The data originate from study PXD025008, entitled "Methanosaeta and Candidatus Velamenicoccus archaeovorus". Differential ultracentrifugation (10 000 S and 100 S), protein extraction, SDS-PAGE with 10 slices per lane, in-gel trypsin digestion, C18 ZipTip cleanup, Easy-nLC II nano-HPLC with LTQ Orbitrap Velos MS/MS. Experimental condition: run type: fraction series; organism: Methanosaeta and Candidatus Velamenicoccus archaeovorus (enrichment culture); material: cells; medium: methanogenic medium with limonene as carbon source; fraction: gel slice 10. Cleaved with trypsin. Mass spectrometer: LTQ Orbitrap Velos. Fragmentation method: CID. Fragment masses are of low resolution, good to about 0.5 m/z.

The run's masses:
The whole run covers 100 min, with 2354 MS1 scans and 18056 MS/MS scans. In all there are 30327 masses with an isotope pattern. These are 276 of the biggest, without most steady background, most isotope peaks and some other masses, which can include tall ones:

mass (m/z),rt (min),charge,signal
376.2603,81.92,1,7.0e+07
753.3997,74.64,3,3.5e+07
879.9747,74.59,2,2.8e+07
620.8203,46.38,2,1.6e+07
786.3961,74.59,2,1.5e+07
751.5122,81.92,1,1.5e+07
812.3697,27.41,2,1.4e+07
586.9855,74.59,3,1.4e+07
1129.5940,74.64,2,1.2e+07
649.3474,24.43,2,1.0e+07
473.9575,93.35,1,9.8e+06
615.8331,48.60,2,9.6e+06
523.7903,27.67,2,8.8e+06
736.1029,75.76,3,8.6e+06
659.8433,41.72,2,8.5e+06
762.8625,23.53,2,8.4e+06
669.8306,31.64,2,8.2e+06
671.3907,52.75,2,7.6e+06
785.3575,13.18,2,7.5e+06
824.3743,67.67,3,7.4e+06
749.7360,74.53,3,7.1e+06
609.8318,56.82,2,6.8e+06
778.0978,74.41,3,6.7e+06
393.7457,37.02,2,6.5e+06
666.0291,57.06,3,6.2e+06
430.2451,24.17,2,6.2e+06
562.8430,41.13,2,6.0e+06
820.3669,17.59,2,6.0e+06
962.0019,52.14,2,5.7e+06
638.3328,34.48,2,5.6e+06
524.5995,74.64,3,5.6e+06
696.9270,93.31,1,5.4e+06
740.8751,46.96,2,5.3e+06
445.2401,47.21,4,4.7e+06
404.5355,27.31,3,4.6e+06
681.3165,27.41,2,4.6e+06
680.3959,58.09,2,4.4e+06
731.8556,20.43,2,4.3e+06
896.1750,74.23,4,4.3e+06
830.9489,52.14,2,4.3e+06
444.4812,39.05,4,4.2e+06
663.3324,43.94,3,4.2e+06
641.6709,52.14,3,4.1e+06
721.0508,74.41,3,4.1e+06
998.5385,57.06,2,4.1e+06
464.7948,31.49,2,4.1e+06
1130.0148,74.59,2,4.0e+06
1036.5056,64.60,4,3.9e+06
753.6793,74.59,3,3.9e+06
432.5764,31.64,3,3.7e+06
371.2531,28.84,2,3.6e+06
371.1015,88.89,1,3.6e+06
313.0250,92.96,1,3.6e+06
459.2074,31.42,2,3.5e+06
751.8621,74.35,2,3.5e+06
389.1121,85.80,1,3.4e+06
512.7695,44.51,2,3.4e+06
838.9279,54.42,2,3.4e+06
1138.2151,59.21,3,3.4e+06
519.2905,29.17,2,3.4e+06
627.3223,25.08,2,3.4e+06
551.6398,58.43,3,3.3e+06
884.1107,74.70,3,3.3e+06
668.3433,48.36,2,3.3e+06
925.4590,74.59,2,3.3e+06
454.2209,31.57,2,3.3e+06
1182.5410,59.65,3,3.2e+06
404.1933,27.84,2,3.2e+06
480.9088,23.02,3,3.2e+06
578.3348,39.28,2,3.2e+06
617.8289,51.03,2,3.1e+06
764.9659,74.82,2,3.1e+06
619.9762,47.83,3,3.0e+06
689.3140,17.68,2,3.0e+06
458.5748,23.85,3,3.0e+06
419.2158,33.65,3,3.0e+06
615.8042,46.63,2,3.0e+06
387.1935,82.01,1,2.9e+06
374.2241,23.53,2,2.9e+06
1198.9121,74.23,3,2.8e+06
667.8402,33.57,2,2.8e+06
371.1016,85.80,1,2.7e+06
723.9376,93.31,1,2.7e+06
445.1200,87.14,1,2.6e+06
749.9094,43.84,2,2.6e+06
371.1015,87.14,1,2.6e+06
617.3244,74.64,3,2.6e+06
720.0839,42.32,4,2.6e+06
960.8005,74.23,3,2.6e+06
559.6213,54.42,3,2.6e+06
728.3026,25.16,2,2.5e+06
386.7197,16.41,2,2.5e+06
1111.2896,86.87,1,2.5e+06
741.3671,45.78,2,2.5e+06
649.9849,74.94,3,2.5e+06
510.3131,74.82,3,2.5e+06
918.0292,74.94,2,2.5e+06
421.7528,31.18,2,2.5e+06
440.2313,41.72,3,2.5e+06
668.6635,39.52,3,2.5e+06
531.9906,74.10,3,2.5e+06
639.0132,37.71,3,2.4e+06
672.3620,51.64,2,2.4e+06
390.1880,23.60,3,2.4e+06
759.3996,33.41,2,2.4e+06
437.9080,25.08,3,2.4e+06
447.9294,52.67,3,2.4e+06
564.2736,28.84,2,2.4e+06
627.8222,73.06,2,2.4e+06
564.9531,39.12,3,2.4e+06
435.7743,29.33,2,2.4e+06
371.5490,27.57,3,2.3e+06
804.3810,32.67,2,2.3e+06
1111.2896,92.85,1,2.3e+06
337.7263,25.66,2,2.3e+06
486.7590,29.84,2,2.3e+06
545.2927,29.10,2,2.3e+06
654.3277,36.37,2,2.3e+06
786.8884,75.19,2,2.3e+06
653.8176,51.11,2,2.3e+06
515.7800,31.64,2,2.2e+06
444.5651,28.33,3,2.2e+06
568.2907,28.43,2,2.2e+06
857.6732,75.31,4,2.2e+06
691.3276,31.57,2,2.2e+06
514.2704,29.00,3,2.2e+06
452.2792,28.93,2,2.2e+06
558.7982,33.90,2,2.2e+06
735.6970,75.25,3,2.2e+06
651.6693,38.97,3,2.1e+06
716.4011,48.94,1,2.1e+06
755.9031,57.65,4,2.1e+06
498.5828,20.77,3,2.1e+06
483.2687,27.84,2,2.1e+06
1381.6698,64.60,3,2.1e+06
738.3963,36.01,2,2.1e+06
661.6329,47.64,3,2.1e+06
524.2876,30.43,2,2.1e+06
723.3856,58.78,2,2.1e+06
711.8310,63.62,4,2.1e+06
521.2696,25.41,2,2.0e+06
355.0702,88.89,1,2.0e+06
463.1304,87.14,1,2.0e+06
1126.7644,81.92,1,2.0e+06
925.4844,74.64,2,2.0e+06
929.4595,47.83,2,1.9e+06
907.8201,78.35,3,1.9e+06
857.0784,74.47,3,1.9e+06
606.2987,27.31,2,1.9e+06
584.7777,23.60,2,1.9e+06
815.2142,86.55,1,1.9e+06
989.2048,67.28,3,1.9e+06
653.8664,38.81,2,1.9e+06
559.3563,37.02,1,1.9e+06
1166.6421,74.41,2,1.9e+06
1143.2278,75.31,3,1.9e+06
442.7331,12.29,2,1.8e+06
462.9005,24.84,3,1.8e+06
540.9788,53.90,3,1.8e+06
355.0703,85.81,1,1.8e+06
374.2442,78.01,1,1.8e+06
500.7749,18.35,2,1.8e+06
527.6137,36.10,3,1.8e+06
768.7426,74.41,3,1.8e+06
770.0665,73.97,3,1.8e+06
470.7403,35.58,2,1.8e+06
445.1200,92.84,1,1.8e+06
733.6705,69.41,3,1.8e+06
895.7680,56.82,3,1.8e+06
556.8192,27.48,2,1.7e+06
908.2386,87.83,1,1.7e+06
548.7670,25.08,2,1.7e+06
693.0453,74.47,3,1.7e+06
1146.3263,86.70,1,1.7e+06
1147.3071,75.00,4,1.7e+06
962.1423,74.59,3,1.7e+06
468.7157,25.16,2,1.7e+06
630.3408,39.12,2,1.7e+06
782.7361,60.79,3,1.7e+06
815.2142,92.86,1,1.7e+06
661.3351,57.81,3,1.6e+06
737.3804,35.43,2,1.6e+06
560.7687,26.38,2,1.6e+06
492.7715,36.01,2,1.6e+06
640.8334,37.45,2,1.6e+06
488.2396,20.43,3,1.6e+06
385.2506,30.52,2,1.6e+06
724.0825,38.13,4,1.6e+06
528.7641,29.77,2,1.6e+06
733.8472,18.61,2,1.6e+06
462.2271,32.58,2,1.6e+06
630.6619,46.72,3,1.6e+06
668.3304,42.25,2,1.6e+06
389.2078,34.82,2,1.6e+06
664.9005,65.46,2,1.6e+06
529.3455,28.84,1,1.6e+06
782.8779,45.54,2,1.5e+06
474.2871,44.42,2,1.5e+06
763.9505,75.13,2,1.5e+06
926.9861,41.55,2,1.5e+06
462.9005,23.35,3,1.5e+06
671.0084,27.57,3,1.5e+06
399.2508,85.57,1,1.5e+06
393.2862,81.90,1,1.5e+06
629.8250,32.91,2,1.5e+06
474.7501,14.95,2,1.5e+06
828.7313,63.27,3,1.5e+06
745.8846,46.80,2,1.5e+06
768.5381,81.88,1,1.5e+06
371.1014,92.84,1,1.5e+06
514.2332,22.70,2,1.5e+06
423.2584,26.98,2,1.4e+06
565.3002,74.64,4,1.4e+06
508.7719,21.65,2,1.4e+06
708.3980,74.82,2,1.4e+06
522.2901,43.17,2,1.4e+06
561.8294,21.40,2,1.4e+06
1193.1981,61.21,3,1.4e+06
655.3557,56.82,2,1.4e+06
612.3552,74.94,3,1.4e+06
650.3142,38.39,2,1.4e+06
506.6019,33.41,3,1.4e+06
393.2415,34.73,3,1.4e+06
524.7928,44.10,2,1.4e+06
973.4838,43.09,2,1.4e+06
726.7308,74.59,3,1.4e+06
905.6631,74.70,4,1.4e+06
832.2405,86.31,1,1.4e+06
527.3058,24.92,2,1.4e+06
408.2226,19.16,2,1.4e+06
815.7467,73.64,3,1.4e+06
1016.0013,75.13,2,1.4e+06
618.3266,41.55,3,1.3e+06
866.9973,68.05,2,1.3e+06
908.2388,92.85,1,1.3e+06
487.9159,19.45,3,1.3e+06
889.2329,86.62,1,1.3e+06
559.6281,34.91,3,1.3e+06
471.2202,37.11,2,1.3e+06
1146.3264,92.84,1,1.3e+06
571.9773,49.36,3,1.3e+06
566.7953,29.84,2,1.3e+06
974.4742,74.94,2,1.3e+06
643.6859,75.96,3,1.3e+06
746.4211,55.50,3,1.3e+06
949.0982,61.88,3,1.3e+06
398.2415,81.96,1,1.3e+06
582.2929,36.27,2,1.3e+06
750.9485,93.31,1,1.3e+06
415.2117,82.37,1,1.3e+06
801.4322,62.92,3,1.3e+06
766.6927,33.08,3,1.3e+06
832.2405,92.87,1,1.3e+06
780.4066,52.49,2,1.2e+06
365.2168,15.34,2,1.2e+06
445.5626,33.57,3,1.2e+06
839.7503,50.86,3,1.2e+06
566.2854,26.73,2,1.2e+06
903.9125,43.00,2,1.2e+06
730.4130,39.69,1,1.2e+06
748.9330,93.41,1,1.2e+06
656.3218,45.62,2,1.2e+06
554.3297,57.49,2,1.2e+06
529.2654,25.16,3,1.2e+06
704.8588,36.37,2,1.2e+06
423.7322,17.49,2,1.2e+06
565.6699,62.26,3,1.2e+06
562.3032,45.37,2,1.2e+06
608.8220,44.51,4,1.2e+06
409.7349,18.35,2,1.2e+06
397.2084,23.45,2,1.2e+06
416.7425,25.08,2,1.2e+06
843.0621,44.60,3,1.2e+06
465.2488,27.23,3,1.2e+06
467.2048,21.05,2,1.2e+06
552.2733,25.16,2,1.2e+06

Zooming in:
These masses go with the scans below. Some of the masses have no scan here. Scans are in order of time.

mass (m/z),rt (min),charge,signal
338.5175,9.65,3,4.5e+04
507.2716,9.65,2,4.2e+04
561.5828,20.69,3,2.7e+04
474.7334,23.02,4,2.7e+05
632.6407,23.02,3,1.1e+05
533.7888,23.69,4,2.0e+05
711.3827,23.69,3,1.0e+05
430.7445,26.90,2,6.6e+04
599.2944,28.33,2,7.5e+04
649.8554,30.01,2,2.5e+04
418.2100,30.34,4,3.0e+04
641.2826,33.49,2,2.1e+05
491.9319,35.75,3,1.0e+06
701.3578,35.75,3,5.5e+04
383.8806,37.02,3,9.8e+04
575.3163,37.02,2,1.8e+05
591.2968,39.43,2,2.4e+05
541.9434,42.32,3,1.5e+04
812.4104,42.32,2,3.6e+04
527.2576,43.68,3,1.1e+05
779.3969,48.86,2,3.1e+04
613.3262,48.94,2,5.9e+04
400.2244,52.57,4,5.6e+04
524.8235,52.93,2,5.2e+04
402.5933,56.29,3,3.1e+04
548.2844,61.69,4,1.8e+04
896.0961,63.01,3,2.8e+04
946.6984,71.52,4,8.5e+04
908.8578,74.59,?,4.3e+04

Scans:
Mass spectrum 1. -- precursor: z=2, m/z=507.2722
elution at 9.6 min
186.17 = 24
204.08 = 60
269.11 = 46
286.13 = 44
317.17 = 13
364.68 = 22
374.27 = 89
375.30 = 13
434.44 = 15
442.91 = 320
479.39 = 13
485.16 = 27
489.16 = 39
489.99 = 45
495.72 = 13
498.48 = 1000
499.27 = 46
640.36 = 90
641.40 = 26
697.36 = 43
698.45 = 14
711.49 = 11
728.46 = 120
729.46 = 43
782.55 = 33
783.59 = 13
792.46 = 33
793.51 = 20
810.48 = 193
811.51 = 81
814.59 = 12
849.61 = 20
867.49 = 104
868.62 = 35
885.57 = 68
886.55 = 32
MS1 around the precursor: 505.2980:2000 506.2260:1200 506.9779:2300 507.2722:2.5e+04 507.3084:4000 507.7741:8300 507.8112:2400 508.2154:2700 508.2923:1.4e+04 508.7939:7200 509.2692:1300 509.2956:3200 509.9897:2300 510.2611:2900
Peptide: ERPQEGIGK
How sure: 99%
Other contenders: none in contention
Fragment assignments:
186.17	y2-H2O
204.08	y2
269.11	b2-NH3
286.13	b2
364.68	y7++
374.27	y4
375.30	y4 13C
442.91	y8++
498.48	precursor-H2O++
640.36	b5
641.40	b5 13C
697.36	b6
698.45	b6 13C
728.46	y7
729.46	y7 13C
782.55	a7
792.46	b7-H2O
810.48	b7
811.51	b7 13C
867.49	b8
868.62	b8 13C

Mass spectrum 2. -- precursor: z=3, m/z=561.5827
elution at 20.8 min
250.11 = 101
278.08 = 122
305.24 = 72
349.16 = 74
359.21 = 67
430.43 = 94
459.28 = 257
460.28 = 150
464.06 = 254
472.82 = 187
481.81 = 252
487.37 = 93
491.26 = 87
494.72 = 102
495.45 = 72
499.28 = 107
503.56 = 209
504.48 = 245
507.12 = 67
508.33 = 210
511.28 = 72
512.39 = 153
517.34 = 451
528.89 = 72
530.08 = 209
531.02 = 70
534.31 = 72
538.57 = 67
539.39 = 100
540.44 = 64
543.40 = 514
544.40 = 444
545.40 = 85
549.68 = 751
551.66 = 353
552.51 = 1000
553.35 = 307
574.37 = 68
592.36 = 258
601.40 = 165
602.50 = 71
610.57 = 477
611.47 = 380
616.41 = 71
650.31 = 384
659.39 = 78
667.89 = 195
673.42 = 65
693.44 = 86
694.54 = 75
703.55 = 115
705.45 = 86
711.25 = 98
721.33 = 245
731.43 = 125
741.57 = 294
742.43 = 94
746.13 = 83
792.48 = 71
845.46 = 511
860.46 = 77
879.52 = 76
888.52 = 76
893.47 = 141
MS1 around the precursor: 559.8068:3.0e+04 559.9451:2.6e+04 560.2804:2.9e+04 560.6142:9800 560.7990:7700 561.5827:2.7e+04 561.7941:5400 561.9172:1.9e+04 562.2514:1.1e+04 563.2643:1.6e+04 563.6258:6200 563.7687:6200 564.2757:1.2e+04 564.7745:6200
Peptide: ARSDGTASSEAWDSSR
How sure: 99%
Other contenders: none in contention
Fragment assignments:
349.16	y3
464.06	y4
472.82	b10-H2O++
481.81	b10++
487.37	b5
508.33	b11-H2O++
517.34	b11++
601.40	b12-H2O++
610.57	b12++
650.31	y5
659.39	b7
667.89	b13++
711.25	b14++
721.33	y6

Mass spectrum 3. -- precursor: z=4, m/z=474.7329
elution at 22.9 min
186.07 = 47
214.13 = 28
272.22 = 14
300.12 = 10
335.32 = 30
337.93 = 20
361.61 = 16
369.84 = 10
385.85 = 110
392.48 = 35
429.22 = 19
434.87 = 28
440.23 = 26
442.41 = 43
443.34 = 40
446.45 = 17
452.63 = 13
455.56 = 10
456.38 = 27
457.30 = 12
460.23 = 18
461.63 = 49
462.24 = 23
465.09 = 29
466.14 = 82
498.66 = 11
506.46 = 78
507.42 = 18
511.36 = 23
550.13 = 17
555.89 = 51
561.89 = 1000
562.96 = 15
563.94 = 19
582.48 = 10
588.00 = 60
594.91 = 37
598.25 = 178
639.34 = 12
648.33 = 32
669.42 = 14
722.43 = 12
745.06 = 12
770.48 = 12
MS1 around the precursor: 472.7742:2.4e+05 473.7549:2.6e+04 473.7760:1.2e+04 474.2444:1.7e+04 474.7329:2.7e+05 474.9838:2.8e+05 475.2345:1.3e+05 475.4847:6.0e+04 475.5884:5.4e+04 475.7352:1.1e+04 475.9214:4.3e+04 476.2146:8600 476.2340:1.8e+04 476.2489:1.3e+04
Peptide: NVGHQGEYAGITSAAHAGR
How sure: 99%
Other contenders: none in contention
Fragment assignments:
186.07	a2
335.32	y7++
385.85	y8++
440.23	y4
442.41	y9++
506.46	y11++
511.36	y5
561.89	y17+++
588.00	y12++

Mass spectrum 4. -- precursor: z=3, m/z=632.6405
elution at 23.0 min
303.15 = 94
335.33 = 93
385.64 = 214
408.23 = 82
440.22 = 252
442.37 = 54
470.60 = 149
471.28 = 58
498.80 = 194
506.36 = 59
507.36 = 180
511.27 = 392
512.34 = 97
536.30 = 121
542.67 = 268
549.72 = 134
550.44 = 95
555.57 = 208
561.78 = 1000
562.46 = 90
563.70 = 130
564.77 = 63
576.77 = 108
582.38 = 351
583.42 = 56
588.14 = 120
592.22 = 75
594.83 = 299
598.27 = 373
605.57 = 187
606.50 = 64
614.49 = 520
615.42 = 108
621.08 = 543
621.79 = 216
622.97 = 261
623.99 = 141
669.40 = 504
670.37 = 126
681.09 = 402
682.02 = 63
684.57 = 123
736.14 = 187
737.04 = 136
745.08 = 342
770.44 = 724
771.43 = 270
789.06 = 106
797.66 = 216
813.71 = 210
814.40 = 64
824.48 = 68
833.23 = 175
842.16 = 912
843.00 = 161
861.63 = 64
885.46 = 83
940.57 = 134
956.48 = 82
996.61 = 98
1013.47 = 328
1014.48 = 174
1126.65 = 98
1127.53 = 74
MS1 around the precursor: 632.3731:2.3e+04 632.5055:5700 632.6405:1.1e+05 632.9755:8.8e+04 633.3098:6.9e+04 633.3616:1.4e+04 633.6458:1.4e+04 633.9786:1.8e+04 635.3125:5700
Same neutral mass as scan 3, in a different charge state and at about the same time. The peaks in common include scan 3's y4, y5, y7++, y9++, y11++, y12++ and y17+++.
Peptide: NVGHQGEYAGITSAAHAGR
How sure: 99%
Other contenders: none in contention
Fragment assignments:
303.15	y3
335.33	y7++
408.23	b4
440.22	y4
442.37	y9++
506.36	y11++
507.36	b10++
511.27	y5
512.34	y5 13C
536.30	b5
561.78	y17+++
563.70	b11++
582.38	y6
583.42	y6 13C
588.14	y12++
614.49	b12++
669.40	y7
670.37	y7 13C
681.09	y14++
684.57	b14-H2O++
745.08	y15++
770.44	y8
771.43	y8 13C
797.66	b16++
813.71	y16++
842.16	y17++
861.63	b18++
885.46	b8
940.57	y10
956.48	b9
1013.47	b10
1014.48	b10 13C
1126.65	b11
1127.53	b11 13C

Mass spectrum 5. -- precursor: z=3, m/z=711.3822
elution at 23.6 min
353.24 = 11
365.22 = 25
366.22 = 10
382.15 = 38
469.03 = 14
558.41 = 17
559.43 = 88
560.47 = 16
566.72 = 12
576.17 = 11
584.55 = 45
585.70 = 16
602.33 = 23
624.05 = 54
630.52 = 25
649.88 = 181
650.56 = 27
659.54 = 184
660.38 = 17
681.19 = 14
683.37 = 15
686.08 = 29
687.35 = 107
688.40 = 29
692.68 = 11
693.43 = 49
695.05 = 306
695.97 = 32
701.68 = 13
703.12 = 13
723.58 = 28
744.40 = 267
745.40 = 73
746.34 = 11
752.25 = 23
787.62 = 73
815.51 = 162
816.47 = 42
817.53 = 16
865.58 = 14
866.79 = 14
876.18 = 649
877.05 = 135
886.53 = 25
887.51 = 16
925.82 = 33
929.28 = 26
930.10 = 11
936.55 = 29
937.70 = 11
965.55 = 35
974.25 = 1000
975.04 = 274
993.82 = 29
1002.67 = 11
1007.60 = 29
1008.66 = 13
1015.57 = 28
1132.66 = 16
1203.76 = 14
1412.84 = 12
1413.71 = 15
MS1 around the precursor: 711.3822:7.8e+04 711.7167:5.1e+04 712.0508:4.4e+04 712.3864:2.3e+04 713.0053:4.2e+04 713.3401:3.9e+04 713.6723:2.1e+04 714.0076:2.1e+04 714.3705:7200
Peptide: GKPVPLKPNADEAAGGAPSVEK
How sure: 98%
Other contenders: none in contention
Fragment assignments:
365.22	b4-NH3
382.15	b4
559.43	y5 or b11++
584.55	y18+++
624.05	b12++
630.52	y6
650.56	b13-H2O++
659.54	b13++
686.08	b14-H2O++
687.35	y7
688.40	y7 13C
695.05	b14++
723.58	b15++
744.40	y8
745.40	y8 13C
752.25	b16++
787.62	b17++
815.51	y9
816.47	y9 13C
876.18	y18++
886.53	y10
887.51	y10 13C
925.82	y19++
929.28	b20++
974.25	y20++
993.82	b21++
1015.57	y11

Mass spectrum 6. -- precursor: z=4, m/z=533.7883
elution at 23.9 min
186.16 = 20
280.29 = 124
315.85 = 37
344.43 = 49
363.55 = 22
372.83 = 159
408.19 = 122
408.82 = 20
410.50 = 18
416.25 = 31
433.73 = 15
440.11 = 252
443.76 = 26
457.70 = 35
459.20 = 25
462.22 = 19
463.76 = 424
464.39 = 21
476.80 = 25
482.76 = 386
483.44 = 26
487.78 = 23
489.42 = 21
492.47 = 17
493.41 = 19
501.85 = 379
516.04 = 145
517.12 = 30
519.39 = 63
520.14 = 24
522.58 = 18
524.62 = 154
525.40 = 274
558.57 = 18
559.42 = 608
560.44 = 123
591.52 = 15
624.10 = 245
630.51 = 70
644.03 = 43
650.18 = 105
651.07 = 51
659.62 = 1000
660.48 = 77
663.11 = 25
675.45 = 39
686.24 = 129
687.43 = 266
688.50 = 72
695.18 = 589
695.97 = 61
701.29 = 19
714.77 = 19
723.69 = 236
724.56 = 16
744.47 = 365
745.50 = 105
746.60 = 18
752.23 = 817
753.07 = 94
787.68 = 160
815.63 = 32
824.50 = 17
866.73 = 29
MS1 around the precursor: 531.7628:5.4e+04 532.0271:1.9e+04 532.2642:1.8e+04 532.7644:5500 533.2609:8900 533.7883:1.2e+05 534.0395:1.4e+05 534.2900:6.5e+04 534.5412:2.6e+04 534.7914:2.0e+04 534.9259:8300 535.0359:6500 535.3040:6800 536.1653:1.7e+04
Same neutral mass as scan 5, at another charge and at about the same time. The peaks in common include that scan's b14++, b15++, b16++, b17++, y6, y7, y8 and y9.
Peptide: GKPVPLKPNADEAAGGAPSVEK
How sure: 99%
Other contenders: none in contention
Fragment assignments:
280.29	y5++
315.85	y6++
344.43	y7++
372.83	y8++
408.19	y9++
440.11	b13+++
443.76	y10++
463.76	b14+++
482.76	b15+++
501.85	b10++ or b16+++
525.40	b17+++
559.42	y5
560.44	y5 13C
624.10	b12++
630.51	y6
659.62	b13++
686.24	b14-H2O++
687.43	y7
688.50	y7 13C
695.18	b14++
723.69	b15++
744.47	y8
745.50	y8 13C
752.23	b16++
787.68	b17++
815.63	y9

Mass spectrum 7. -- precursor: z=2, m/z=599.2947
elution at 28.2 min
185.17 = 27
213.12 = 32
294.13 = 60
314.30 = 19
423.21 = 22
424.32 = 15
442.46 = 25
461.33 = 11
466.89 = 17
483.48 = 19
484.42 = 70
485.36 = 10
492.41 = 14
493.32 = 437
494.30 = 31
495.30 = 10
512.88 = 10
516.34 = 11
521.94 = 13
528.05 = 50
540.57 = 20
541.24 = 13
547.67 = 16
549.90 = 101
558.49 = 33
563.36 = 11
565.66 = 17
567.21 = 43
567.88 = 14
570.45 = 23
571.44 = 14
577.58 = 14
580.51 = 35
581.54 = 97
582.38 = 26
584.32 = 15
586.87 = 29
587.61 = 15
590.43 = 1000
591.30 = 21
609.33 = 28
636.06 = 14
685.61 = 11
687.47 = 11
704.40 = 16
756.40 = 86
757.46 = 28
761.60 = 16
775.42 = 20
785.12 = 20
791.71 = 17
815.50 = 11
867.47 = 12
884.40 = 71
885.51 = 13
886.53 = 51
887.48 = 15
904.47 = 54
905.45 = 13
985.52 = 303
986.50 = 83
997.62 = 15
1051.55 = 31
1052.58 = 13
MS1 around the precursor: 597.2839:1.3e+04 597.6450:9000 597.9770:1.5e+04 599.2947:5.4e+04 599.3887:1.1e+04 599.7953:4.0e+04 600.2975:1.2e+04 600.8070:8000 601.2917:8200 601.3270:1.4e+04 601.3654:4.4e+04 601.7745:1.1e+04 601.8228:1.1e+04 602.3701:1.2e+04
Peptide: VLTQM[Oxidation]DAEFK
How sure: 99%
Other contenders: none in contention
Fragment assignments:
185.17	a2
213.12	b2
294.13	y2
423.21	y3
442.46	b4
493.32	y8++
494.30	y4
495.30	y4 13C
549.90	y9++
590.43	precursor-H2O++
609.33	y5
756.40	y6
775.42	b7
884.40	y7
885.51	y7 13C
886.53	b8-H2O
904.47	b8
905.45	b8 13C
985.52	y8
986.50	y8 13C
1051.55	b9
1052.58	b9 13C

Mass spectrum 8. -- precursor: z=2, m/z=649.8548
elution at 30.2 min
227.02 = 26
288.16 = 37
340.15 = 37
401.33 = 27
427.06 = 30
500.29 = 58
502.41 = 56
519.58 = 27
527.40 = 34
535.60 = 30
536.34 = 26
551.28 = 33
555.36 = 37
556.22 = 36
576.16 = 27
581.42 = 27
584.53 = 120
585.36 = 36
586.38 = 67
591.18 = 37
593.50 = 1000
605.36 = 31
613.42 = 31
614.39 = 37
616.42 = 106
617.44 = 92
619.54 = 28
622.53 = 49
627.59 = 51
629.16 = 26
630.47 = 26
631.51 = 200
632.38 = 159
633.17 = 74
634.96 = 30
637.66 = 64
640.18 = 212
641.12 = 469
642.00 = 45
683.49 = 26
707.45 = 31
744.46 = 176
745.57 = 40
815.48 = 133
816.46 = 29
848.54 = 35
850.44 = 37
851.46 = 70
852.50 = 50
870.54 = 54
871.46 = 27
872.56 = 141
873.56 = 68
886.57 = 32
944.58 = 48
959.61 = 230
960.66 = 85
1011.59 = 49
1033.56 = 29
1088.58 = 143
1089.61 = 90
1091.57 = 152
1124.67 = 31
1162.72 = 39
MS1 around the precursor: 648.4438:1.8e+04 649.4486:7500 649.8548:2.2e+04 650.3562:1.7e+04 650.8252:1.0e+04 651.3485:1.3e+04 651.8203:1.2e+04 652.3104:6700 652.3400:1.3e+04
Peptide: LPESGAQNTIIR
How sure: 99%
Other contenders: none in contention
Fragment assignments:
288.16	y2
340.15	b3
401.33	y3
502.41	y4
555.36	b6
584.53	y11-H2O++
593.50	y11++
616.42	y5
641.12	precursor-H2O++
683.49	b7
744.46	y6
745.57	y6 13C
815.48	y7
816.46	y7 13C
872.56	y8
873.56	y8 13C
959.61	y9
960.66	y9 13C
1011.59	b10
1088.58	y10
1089.61	y10 13C
1124.67	b11

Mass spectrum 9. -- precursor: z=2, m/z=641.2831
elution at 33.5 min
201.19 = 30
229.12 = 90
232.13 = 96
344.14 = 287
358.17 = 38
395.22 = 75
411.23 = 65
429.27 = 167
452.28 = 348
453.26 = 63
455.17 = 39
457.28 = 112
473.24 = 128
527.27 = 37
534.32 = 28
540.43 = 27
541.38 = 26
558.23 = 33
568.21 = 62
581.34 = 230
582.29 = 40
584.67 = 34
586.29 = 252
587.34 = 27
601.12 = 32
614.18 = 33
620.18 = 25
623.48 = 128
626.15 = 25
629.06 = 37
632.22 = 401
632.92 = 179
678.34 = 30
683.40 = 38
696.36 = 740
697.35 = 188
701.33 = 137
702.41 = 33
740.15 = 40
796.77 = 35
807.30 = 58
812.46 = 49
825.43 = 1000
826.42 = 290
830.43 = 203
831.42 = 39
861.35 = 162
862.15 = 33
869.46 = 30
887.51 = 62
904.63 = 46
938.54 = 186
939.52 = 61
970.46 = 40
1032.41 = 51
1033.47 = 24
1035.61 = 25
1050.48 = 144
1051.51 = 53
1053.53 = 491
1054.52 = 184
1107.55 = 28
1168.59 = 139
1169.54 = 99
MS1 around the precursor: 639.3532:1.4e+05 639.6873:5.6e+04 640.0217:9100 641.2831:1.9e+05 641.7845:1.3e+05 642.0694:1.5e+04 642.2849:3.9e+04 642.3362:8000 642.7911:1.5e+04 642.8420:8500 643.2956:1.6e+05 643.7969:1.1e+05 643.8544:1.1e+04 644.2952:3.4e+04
Peptide: IDDLEDEGYGR
How sure: 99%
Other contenders: none in contention
Fragment assignments:
201.19	a2
229.12	b2
232.13	y2
344.14	b3
395.22	y3
429.27	a4
452.28	y4
453.26	y4 13C
457.28	b4
527.27	y9++
581.34	y5
582.29	y5 13C
586.29	b5
587.34	b5 13C
632.22	precursor-H2O++
678.34	y6-H2O
683.40	b6-H2O
696.36	y6
697.35	y6 13C
701.33	b6
702.41	b6 13C
807.30	y7-H2O
812.46	b7-H2O
825.43	y7
826.42	y7 13C
830.43	b7
831.42	b7 13C
869.46	b8-H2O
887.51	b8
938.54	y8
939.52	y8 13C
1032.41	b9-H2O
1033.47	b9-H2O 13C
1050.48	b9
1051.51	b9 13C
1053.53	y9
1054.52	y9 13C
1107.55	b10
1168.59	y10
1169.54	y10 13C

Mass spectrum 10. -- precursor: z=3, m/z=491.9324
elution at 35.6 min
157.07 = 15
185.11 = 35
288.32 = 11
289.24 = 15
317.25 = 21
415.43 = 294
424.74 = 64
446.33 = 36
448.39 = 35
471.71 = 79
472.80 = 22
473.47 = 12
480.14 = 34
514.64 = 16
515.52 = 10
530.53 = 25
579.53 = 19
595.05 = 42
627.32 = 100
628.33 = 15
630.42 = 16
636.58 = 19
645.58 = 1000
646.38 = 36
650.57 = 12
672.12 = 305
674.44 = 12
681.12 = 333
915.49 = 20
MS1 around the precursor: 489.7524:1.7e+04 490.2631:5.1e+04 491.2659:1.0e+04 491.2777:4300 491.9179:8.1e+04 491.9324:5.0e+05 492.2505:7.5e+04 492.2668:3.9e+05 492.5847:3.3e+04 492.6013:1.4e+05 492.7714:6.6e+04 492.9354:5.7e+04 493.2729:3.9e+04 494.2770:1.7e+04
Peptide: IATEDDAKDIAALK
How sure: 99%
Other contenders: none in contention
Fragment assignments:
185.11	b2
415.43	b4 or y8++
595.05	y11++
627.32	b6-H2O
628.33	b6-H2O 13C
645.58	y12++ or b6
672.12	y13-H2O++
681.12	y13++

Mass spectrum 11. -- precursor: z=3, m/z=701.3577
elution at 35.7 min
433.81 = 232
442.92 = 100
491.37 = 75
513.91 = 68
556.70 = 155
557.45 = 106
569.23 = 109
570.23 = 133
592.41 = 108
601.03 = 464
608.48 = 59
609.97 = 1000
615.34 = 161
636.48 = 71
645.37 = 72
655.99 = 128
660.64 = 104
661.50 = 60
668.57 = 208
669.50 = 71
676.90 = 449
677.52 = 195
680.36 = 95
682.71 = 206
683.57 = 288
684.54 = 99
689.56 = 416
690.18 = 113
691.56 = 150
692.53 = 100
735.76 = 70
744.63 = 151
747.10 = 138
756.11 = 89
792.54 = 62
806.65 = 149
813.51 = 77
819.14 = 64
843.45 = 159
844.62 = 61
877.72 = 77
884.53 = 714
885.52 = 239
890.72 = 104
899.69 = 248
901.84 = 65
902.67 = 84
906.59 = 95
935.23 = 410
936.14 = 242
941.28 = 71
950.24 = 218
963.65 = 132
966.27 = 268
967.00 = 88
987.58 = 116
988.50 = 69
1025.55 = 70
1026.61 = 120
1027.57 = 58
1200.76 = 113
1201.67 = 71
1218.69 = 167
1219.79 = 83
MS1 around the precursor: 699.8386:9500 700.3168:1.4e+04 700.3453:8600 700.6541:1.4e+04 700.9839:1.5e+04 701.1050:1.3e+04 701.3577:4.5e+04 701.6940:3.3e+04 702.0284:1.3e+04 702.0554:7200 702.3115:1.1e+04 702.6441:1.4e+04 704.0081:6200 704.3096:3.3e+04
Peptide: RNWASPTAPGTGNSITSVTGK
How sure: 99%
Other contenders: none in contention
Fragment assignments:
442.92	b8++
491.37	y5
570.23	b11++
592.41	y6
601.03	y13-H2O++
609.97	y13++
615.34	b5
636.48	y14-H2O++
645.37	y14++
655.99	b13++
744.63	y16++
747.10	b15-H2O++
756.11	b15++
792.54	y8
806.65	b16++
813.51	b7
884.53	b8
885.52	b8 13C
890.72	b18-H2O++
899.69	b18++
906.59	y9
950.24	b19++
963.65	y10
1218.69	y13
1219.79	y13 13C

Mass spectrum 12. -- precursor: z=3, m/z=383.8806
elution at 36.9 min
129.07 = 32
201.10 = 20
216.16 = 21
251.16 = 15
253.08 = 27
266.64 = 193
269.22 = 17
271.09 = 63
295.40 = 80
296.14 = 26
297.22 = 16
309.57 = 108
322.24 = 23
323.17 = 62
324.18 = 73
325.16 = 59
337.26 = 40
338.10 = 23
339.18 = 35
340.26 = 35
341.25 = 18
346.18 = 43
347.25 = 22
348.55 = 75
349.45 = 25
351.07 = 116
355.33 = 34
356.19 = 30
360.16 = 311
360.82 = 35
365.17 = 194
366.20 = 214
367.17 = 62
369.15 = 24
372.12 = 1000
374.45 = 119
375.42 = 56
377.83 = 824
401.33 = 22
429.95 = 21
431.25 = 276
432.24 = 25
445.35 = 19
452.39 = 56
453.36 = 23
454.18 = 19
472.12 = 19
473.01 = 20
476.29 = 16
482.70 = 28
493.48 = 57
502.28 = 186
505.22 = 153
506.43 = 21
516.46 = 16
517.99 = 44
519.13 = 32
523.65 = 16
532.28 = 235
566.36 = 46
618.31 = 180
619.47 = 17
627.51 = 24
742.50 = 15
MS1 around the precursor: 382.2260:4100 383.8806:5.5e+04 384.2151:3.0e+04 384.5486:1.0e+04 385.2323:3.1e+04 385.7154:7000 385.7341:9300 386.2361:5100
Peptide: KGGFDLTGLNK
How sure: 99%
Other contenders: none in contention
Fragment assignments:
129.07	y1-H2O
253.08	b5++
266.64	y5++
309.57	b6++
323.17	y6++
360.16	b7++
377.83	precursor-H2O+++
431.25	y4
432.24	y4 13C
482.70	y9++
502.28	b10++ or y10-H2O++
505.22	b5
532.28	y5
618.31	b6
619.47	b6 13C

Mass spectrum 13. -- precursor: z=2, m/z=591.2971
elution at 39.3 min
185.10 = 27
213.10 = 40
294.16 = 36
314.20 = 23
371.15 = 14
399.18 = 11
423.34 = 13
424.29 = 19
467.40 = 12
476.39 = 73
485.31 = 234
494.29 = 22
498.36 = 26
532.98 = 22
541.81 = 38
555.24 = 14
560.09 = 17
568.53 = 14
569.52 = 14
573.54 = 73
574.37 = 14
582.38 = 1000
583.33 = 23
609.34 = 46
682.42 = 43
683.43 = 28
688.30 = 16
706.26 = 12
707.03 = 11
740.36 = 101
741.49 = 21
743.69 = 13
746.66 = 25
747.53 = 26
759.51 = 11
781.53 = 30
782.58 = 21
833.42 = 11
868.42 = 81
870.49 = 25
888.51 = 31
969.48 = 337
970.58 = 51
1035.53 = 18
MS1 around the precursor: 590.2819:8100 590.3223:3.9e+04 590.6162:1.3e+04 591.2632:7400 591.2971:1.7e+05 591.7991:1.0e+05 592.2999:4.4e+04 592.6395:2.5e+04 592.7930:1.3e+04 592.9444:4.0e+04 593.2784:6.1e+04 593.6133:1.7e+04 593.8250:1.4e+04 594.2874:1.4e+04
Compared with scan 7, the neutral mass is about 16.00 Da lighter. Recurring here: that scan's b2, y2, y4 and y5. Moved by the same mass: that scan's b8 to 888.51, b9 to 1035.53, y6 to 740.36, y7 to 868.42, y8 to 969.48.
Peptide: VLTQMDAEFK
How sure: 99%
Other contenders: none in contention
Fragment assignments:
185.10	a2
213.10	b2
294.16	y2
314.20	b3
424.29	b4-H2O
485.31	y8++
494.29	y4
541.81	y9++
573.54	b5
574.37	b5 13C
582.38	precursor-H2O++
609.34	y5
740.36	y6
868.42	y7
870.49	b8-H2O
888.51	b8
969.48	y8
970.58	y8 13C
1035.53	b9

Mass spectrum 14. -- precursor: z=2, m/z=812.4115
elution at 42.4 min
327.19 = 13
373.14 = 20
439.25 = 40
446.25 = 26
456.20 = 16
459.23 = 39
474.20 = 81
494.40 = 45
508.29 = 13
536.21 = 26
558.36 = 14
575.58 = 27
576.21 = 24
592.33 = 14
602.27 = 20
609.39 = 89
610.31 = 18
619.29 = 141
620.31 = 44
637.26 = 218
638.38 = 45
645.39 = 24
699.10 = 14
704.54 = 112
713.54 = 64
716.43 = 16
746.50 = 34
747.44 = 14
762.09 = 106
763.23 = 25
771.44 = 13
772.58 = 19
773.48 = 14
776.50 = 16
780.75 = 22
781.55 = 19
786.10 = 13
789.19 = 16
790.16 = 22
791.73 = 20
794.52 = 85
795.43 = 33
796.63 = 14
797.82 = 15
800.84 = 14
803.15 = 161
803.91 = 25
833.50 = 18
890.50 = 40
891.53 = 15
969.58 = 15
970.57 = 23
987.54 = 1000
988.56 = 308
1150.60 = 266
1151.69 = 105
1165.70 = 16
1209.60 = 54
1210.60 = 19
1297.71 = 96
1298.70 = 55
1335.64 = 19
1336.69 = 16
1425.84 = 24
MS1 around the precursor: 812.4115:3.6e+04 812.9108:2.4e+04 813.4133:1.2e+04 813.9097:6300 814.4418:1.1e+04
Peptide: TPQFYPGSTSVGINR
How sure: 99%
Other contenders: none in contention
Fragment assignments:
446.25	a4
459.23	y4
474.20	b4
494.40	y10++
558.36	y5
609.39	a5
619.29	b5-H2O
637.26	b5
638.38	b5 13C
645.39	y6
704.54	y13-H2O++
713.54	y13++
746.50	y7
747.44	y7 13C
762.09	y14++
803.15	precursor-H2O++
890.50	y9
891.53	y9 13C
970.57	y10-NH3
987.54	y10
988.56	y10 13C
1150.60	y11
1151.69	y11 13C
1297.71	y12
1298.70	y12 13C
1335.64	b13
1336.69	b13 13C
1425.84	y13

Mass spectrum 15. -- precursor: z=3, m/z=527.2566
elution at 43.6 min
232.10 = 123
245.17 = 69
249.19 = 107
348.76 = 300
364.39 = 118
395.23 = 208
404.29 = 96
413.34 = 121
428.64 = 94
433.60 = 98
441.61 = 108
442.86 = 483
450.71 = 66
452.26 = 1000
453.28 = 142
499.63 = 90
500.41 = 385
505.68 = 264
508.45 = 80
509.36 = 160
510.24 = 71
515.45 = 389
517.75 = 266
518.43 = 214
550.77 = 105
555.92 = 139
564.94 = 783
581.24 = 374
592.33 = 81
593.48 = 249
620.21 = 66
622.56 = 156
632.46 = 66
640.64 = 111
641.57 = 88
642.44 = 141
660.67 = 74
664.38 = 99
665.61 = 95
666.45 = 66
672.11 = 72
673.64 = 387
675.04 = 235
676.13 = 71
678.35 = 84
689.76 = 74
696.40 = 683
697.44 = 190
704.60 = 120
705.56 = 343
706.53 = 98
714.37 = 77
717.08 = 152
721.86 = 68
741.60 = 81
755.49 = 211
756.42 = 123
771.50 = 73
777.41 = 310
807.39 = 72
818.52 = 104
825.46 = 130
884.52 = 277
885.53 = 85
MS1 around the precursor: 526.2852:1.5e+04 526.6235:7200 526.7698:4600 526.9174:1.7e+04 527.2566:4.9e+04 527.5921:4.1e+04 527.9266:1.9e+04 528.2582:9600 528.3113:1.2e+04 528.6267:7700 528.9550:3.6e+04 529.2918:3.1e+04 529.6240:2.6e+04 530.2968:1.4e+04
Against scan 9, this peptide measures about 298.20 Da heavier. Recurring here: scan 9's y2, y3, y4, y5, y6 and y7. Moved by the same mass: that scan's b3 to 642.44 (b6 here), b4 to 755.49 (b7 here), b5 to 884.52 (b8 here).
Peptide: GIKIDDLEDEGYGR
How sure: 99%
Other contenders: none in contention
Fragment assignments:
232.10	y2
348.76	y6++
395.23	y3
413.34	y7++
442.86	b8++
452.26	y4
453.28	y4 13C
500.41	b9++
509.36	b5-H2O
555.92	b10-H2O++
564.94	b10++
581.24	y5
593.48	b11++
632.46	y11-H2O++
642.44	b6
675.04	b12++
678.35	y6-H2O
696.40	y6
697.44	y6 13C
705.56	y12++
755.49	b7
756.42	b7 13C
807.39	y7-H2O
825.46	y7
884.52	b8
885.53	b8 13C

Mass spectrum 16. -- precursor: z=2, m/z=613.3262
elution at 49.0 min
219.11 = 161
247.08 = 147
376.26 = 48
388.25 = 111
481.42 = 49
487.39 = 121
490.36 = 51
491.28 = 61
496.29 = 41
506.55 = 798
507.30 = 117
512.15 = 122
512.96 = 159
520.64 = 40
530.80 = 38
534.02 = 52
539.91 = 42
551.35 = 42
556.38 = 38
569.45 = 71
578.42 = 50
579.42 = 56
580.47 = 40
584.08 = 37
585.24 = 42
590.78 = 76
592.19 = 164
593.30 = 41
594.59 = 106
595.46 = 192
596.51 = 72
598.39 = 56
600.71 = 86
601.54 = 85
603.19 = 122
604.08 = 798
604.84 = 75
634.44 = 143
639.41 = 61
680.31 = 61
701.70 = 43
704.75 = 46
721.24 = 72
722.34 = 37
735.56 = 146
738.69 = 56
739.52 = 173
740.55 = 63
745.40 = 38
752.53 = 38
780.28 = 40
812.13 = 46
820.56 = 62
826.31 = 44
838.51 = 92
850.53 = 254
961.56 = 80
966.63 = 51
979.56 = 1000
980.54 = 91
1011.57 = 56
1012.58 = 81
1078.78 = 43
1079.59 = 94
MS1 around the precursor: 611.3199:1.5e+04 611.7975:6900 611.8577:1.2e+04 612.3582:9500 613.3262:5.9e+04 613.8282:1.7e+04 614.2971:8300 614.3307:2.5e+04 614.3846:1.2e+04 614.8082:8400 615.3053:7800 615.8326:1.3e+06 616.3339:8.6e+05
Peptide: DFLDTVFQLK
How sure: 40%
Other contenders: DFLDTFVQLK (40%)
Fragment assignments for the first candidate:
376.26	b3
388.25	y3
491.28	b4
592.19	b5
593.30	b5 13C
604.08	precursor-H2O++
634.44	y5
735.56	y6
820.56	b7-H2O
838.51	b7
850.53	y7
966.63	b8
1079.59	b9

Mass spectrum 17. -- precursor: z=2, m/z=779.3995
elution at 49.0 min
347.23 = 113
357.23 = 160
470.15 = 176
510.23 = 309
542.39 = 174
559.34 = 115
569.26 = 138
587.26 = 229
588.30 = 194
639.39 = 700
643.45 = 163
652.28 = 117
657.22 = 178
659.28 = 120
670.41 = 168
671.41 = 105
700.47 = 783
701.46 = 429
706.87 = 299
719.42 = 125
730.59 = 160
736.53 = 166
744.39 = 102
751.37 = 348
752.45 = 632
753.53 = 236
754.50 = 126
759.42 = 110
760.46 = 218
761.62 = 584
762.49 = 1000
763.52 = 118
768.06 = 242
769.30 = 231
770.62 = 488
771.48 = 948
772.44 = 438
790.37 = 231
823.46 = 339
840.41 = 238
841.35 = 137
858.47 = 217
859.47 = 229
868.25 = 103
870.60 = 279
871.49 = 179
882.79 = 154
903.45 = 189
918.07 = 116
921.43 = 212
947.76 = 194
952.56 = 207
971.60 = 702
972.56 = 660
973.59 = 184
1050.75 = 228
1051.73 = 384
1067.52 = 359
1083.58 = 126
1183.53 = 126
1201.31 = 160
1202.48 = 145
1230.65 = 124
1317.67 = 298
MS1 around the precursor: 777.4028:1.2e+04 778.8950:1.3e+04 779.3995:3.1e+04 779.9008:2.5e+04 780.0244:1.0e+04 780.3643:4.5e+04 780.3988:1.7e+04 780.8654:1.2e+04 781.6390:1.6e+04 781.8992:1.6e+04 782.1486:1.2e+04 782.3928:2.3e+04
Peptide: EGWDVTVAGTNAPIK
How sure: 99%
Other contenders: none in contention
Fragment assignments:
357.23	y3
470.15	b4-H2O
542.39	y5
559.34	a5
569.26	b5-H2O
587.26	b5
643.45	y6
670.41	b6-H2O
700.47	y7
701.46	y7 13C
759.42	a7
770.62	precursor-H2O++
771.48	y8
772.44	y8 13C
840.41	b8-H2O
841.35	b8-H2O 13C
858.47	b8
870.60	y9
871.49	y9 13C
971.60	y10
1183.53	b12-H2O

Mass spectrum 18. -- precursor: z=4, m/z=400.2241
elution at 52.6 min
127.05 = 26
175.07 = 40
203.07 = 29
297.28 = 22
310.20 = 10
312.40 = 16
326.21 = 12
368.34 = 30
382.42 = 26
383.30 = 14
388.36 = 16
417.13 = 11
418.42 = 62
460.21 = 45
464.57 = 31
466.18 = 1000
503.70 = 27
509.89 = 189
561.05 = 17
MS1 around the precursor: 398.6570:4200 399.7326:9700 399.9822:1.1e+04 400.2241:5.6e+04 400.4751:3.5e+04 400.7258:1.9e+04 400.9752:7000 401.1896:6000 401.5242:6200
Peptide: AMFKDGILEVHLPK
How sure: 99%
Other contenders: none in contention
Fragment assignments:
175.07	a2
203.07	b2
382.42	b7++
418.42	y7++
466.18	y12+++
509.89	y13+++

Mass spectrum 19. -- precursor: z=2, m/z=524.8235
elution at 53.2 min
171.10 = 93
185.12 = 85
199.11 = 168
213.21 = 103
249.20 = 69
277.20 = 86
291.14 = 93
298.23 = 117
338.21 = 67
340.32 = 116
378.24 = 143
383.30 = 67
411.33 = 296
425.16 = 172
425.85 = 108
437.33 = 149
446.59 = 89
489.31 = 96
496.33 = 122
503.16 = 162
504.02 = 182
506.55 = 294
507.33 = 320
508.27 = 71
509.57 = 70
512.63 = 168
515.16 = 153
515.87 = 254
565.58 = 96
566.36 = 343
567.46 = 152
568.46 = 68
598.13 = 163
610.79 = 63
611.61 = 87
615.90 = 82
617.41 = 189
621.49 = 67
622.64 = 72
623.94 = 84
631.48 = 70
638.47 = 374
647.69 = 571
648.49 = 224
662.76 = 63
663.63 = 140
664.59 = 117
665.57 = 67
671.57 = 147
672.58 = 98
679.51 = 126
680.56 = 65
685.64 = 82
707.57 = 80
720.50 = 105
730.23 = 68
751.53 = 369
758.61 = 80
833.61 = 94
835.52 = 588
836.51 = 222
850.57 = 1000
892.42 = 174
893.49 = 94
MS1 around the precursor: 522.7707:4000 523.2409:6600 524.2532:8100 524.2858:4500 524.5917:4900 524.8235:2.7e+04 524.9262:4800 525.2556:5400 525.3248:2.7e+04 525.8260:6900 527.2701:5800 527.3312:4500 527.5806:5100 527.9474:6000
Peptide: VVVLIFSSGK
How sure: 99%
Other contenders: none in contention
Fragment assignments:
199.11	b2
291.14	y3
298.23	b3
378.24	y4
383.30	a4
411.33	b4
425.85	y8++
515.87	precursor-H2O++
621.49	y6-NH3
638.47	y6
671.57	b6
751.53	y7
758.61	b7
850.57	y8

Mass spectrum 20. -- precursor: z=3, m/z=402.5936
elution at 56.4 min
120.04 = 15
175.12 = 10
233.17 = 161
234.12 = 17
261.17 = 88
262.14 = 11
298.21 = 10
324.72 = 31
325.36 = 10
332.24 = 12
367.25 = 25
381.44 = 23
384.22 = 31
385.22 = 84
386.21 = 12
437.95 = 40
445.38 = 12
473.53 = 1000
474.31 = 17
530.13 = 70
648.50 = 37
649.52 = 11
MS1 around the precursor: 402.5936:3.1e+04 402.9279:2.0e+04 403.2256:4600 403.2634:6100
Peptide: FIALLPYLKK
How sure: 99%
Other contenders: none in contention
Fragment assignments:
233.17	a2
261.17	b2
324.72	y5++
381.44	y6++
437.95	y7++
473.53	y8++
530.13	y9++
648.50	y5
649.52	y5 13C

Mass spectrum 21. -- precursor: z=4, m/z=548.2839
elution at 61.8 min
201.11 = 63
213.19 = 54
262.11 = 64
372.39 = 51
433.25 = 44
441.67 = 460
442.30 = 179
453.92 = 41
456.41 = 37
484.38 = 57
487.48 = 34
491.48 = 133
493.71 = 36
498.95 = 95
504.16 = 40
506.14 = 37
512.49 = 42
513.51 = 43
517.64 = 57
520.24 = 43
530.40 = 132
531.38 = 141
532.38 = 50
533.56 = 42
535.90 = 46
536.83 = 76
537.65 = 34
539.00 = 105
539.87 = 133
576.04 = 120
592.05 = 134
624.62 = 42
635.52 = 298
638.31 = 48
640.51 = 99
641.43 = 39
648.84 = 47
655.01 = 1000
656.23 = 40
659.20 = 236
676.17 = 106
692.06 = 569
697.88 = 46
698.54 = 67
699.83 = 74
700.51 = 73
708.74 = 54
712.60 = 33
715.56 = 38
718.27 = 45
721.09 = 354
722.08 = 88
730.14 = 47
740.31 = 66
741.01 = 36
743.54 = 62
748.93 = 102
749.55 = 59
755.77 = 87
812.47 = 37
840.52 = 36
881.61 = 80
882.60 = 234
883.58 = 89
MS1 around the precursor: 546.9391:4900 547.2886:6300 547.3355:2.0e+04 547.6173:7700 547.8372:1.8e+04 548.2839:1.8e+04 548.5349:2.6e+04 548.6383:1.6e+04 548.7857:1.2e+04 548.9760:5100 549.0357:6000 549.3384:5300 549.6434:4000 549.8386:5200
Peptide: DIPDTVAQAEGAASAASIPIHR
How sure: 99%
Other contenders: none in contention
Fragment assignments:
576.04	y12++ or b12-H2O++
635.52	y5
640.51	y13++
655.01	y20+++ or b14-H2O++
676.17	y14++
840.52	b8

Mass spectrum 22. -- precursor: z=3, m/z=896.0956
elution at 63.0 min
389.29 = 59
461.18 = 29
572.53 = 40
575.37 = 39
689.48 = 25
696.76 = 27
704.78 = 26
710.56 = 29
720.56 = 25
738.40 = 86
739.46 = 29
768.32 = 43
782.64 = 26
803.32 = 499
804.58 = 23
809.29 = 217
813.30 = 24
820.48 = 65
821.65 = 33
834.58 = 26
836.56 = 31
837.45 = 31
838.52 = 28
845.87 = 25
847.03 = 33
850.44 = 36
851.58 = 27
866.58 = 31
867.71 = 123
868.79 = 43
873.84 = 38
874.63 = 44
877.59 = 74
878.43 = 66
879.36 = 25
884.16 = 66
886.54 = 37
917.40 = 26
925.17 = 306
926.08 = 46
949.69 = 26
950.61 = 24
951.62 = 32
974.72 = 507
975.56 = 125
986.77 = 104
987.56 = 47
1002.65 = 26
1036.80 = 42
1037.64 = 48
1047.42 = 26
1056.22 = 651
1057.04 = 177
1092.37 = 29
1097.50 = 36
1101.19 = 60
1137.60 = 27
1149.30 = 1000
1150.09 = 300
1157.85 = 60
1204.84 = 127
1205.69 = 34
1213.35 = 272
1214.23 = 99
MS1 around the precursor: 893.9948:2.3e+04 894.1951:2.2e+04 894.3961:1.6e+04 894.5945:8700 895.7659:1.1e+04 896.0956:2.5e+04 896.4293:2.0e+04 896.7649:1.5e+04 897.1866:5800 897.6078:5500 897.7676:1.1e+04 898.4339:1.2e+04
Peptide: FLQWYVDEQVEEEESSDGVLKR picked at isotope +1
How sure: 90%
Other contenders: none in contention
Fragment assignments:
389.29	b3
572.53	y5
575.37	b4
689.48	y12++
738.40	b5
739.46	b5 13C
803.32	y14++
809.29	y20+++ or a6
867.71	y15++
925.17	y16++
974.72	y17++
1056.22	y18++
1149.30	y19++
1213.35	y20++

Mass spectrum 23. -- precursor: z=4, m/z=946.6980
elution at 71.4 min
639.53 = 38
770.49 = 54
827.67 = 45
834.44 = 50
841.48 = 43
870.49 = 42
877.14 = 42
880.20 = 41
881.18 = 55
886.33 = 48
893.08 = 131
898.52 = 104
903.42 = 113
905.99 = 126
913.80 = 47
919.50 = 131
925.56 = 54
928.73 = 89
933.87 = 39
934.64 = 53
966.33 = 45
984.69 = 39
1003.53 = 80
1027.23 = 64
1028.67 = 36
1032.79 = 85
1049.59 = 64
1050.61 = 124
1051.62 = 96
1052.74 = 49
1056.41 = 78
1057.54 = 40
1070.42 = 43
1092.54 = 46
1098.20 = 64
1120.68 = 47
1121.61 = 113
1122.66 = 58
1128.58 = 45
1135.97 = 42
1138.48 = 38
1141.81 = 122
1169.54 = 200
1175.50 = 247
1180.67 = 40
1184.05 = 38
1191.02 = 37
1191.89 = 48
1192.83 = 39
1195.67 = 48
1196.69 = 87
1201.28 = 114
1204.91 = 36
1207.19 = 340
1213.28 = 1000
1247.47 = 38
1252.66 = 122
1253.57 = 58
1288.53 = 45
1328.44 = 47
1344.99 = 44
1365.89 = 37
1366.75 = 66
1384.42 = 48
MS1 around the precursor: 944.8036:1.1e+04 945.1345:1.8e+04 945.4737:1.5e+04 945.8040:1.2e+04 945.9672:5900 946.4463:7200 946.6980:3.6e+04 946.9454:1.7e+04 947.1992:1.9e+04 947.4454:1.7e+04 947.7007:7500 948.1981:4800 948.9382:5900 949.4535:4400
Peptide: no reliable match

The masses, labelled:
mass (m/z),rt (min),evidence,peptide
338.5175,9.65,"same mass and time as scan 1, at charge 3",ERPQEGIGK
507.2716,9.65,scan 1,ERPQEGIGK
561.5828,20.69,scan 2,ARSDGTASSEAWDSSR
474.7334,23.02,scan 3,NVGHQGEYAGITSAAHAGR
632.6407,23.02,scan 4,NVGHQGEYAGITSAAHAGR
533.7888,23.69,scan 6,GKPVPLKPNADEAAGGAPSVEK
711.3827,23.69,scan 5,GKPVPLKPNADEAAGGAPSVEK
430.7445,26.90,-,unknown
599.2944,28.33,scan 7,VLTQM[Oxidation]DAEFK
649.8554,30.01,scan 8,LPESGAQNTIIR
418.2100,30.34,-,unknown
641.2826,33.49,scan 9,IDDLEDEGYGR
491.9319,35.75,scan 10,IATEDDAKDIAALK
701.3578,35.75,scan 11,RNWASPTAPGTGNSITSVTGK
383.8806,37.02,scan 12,KGGFDLTGLNK
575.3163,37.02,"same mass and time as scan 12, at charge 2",KGGFDLTGLNK
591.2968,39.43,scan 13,VLTQMDAEFK
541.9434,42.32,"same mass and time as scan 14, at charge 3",TPQFYPGSTSVGINR
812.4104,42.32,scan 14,TPQFYPGSTSVGINR
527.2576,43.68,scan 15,GIKIDDLEDEGYGR
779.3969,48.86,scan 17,EGWDVTVAGTNAPIK
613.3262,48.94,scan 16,DFLDTVFQLK (only a guess)
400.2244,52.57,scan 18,AMFKDGILEVHLPK
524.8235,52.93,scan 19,VVVLIFSSGK
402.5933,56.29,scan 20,FIALLPYLKK
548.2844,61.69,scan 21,DIPDTVAQAEGAASAASIPIHR
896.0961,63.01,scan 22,FLQWYVDEQVEEEESSDGVLKR picked at isotope +1
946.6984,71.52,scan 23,unknown
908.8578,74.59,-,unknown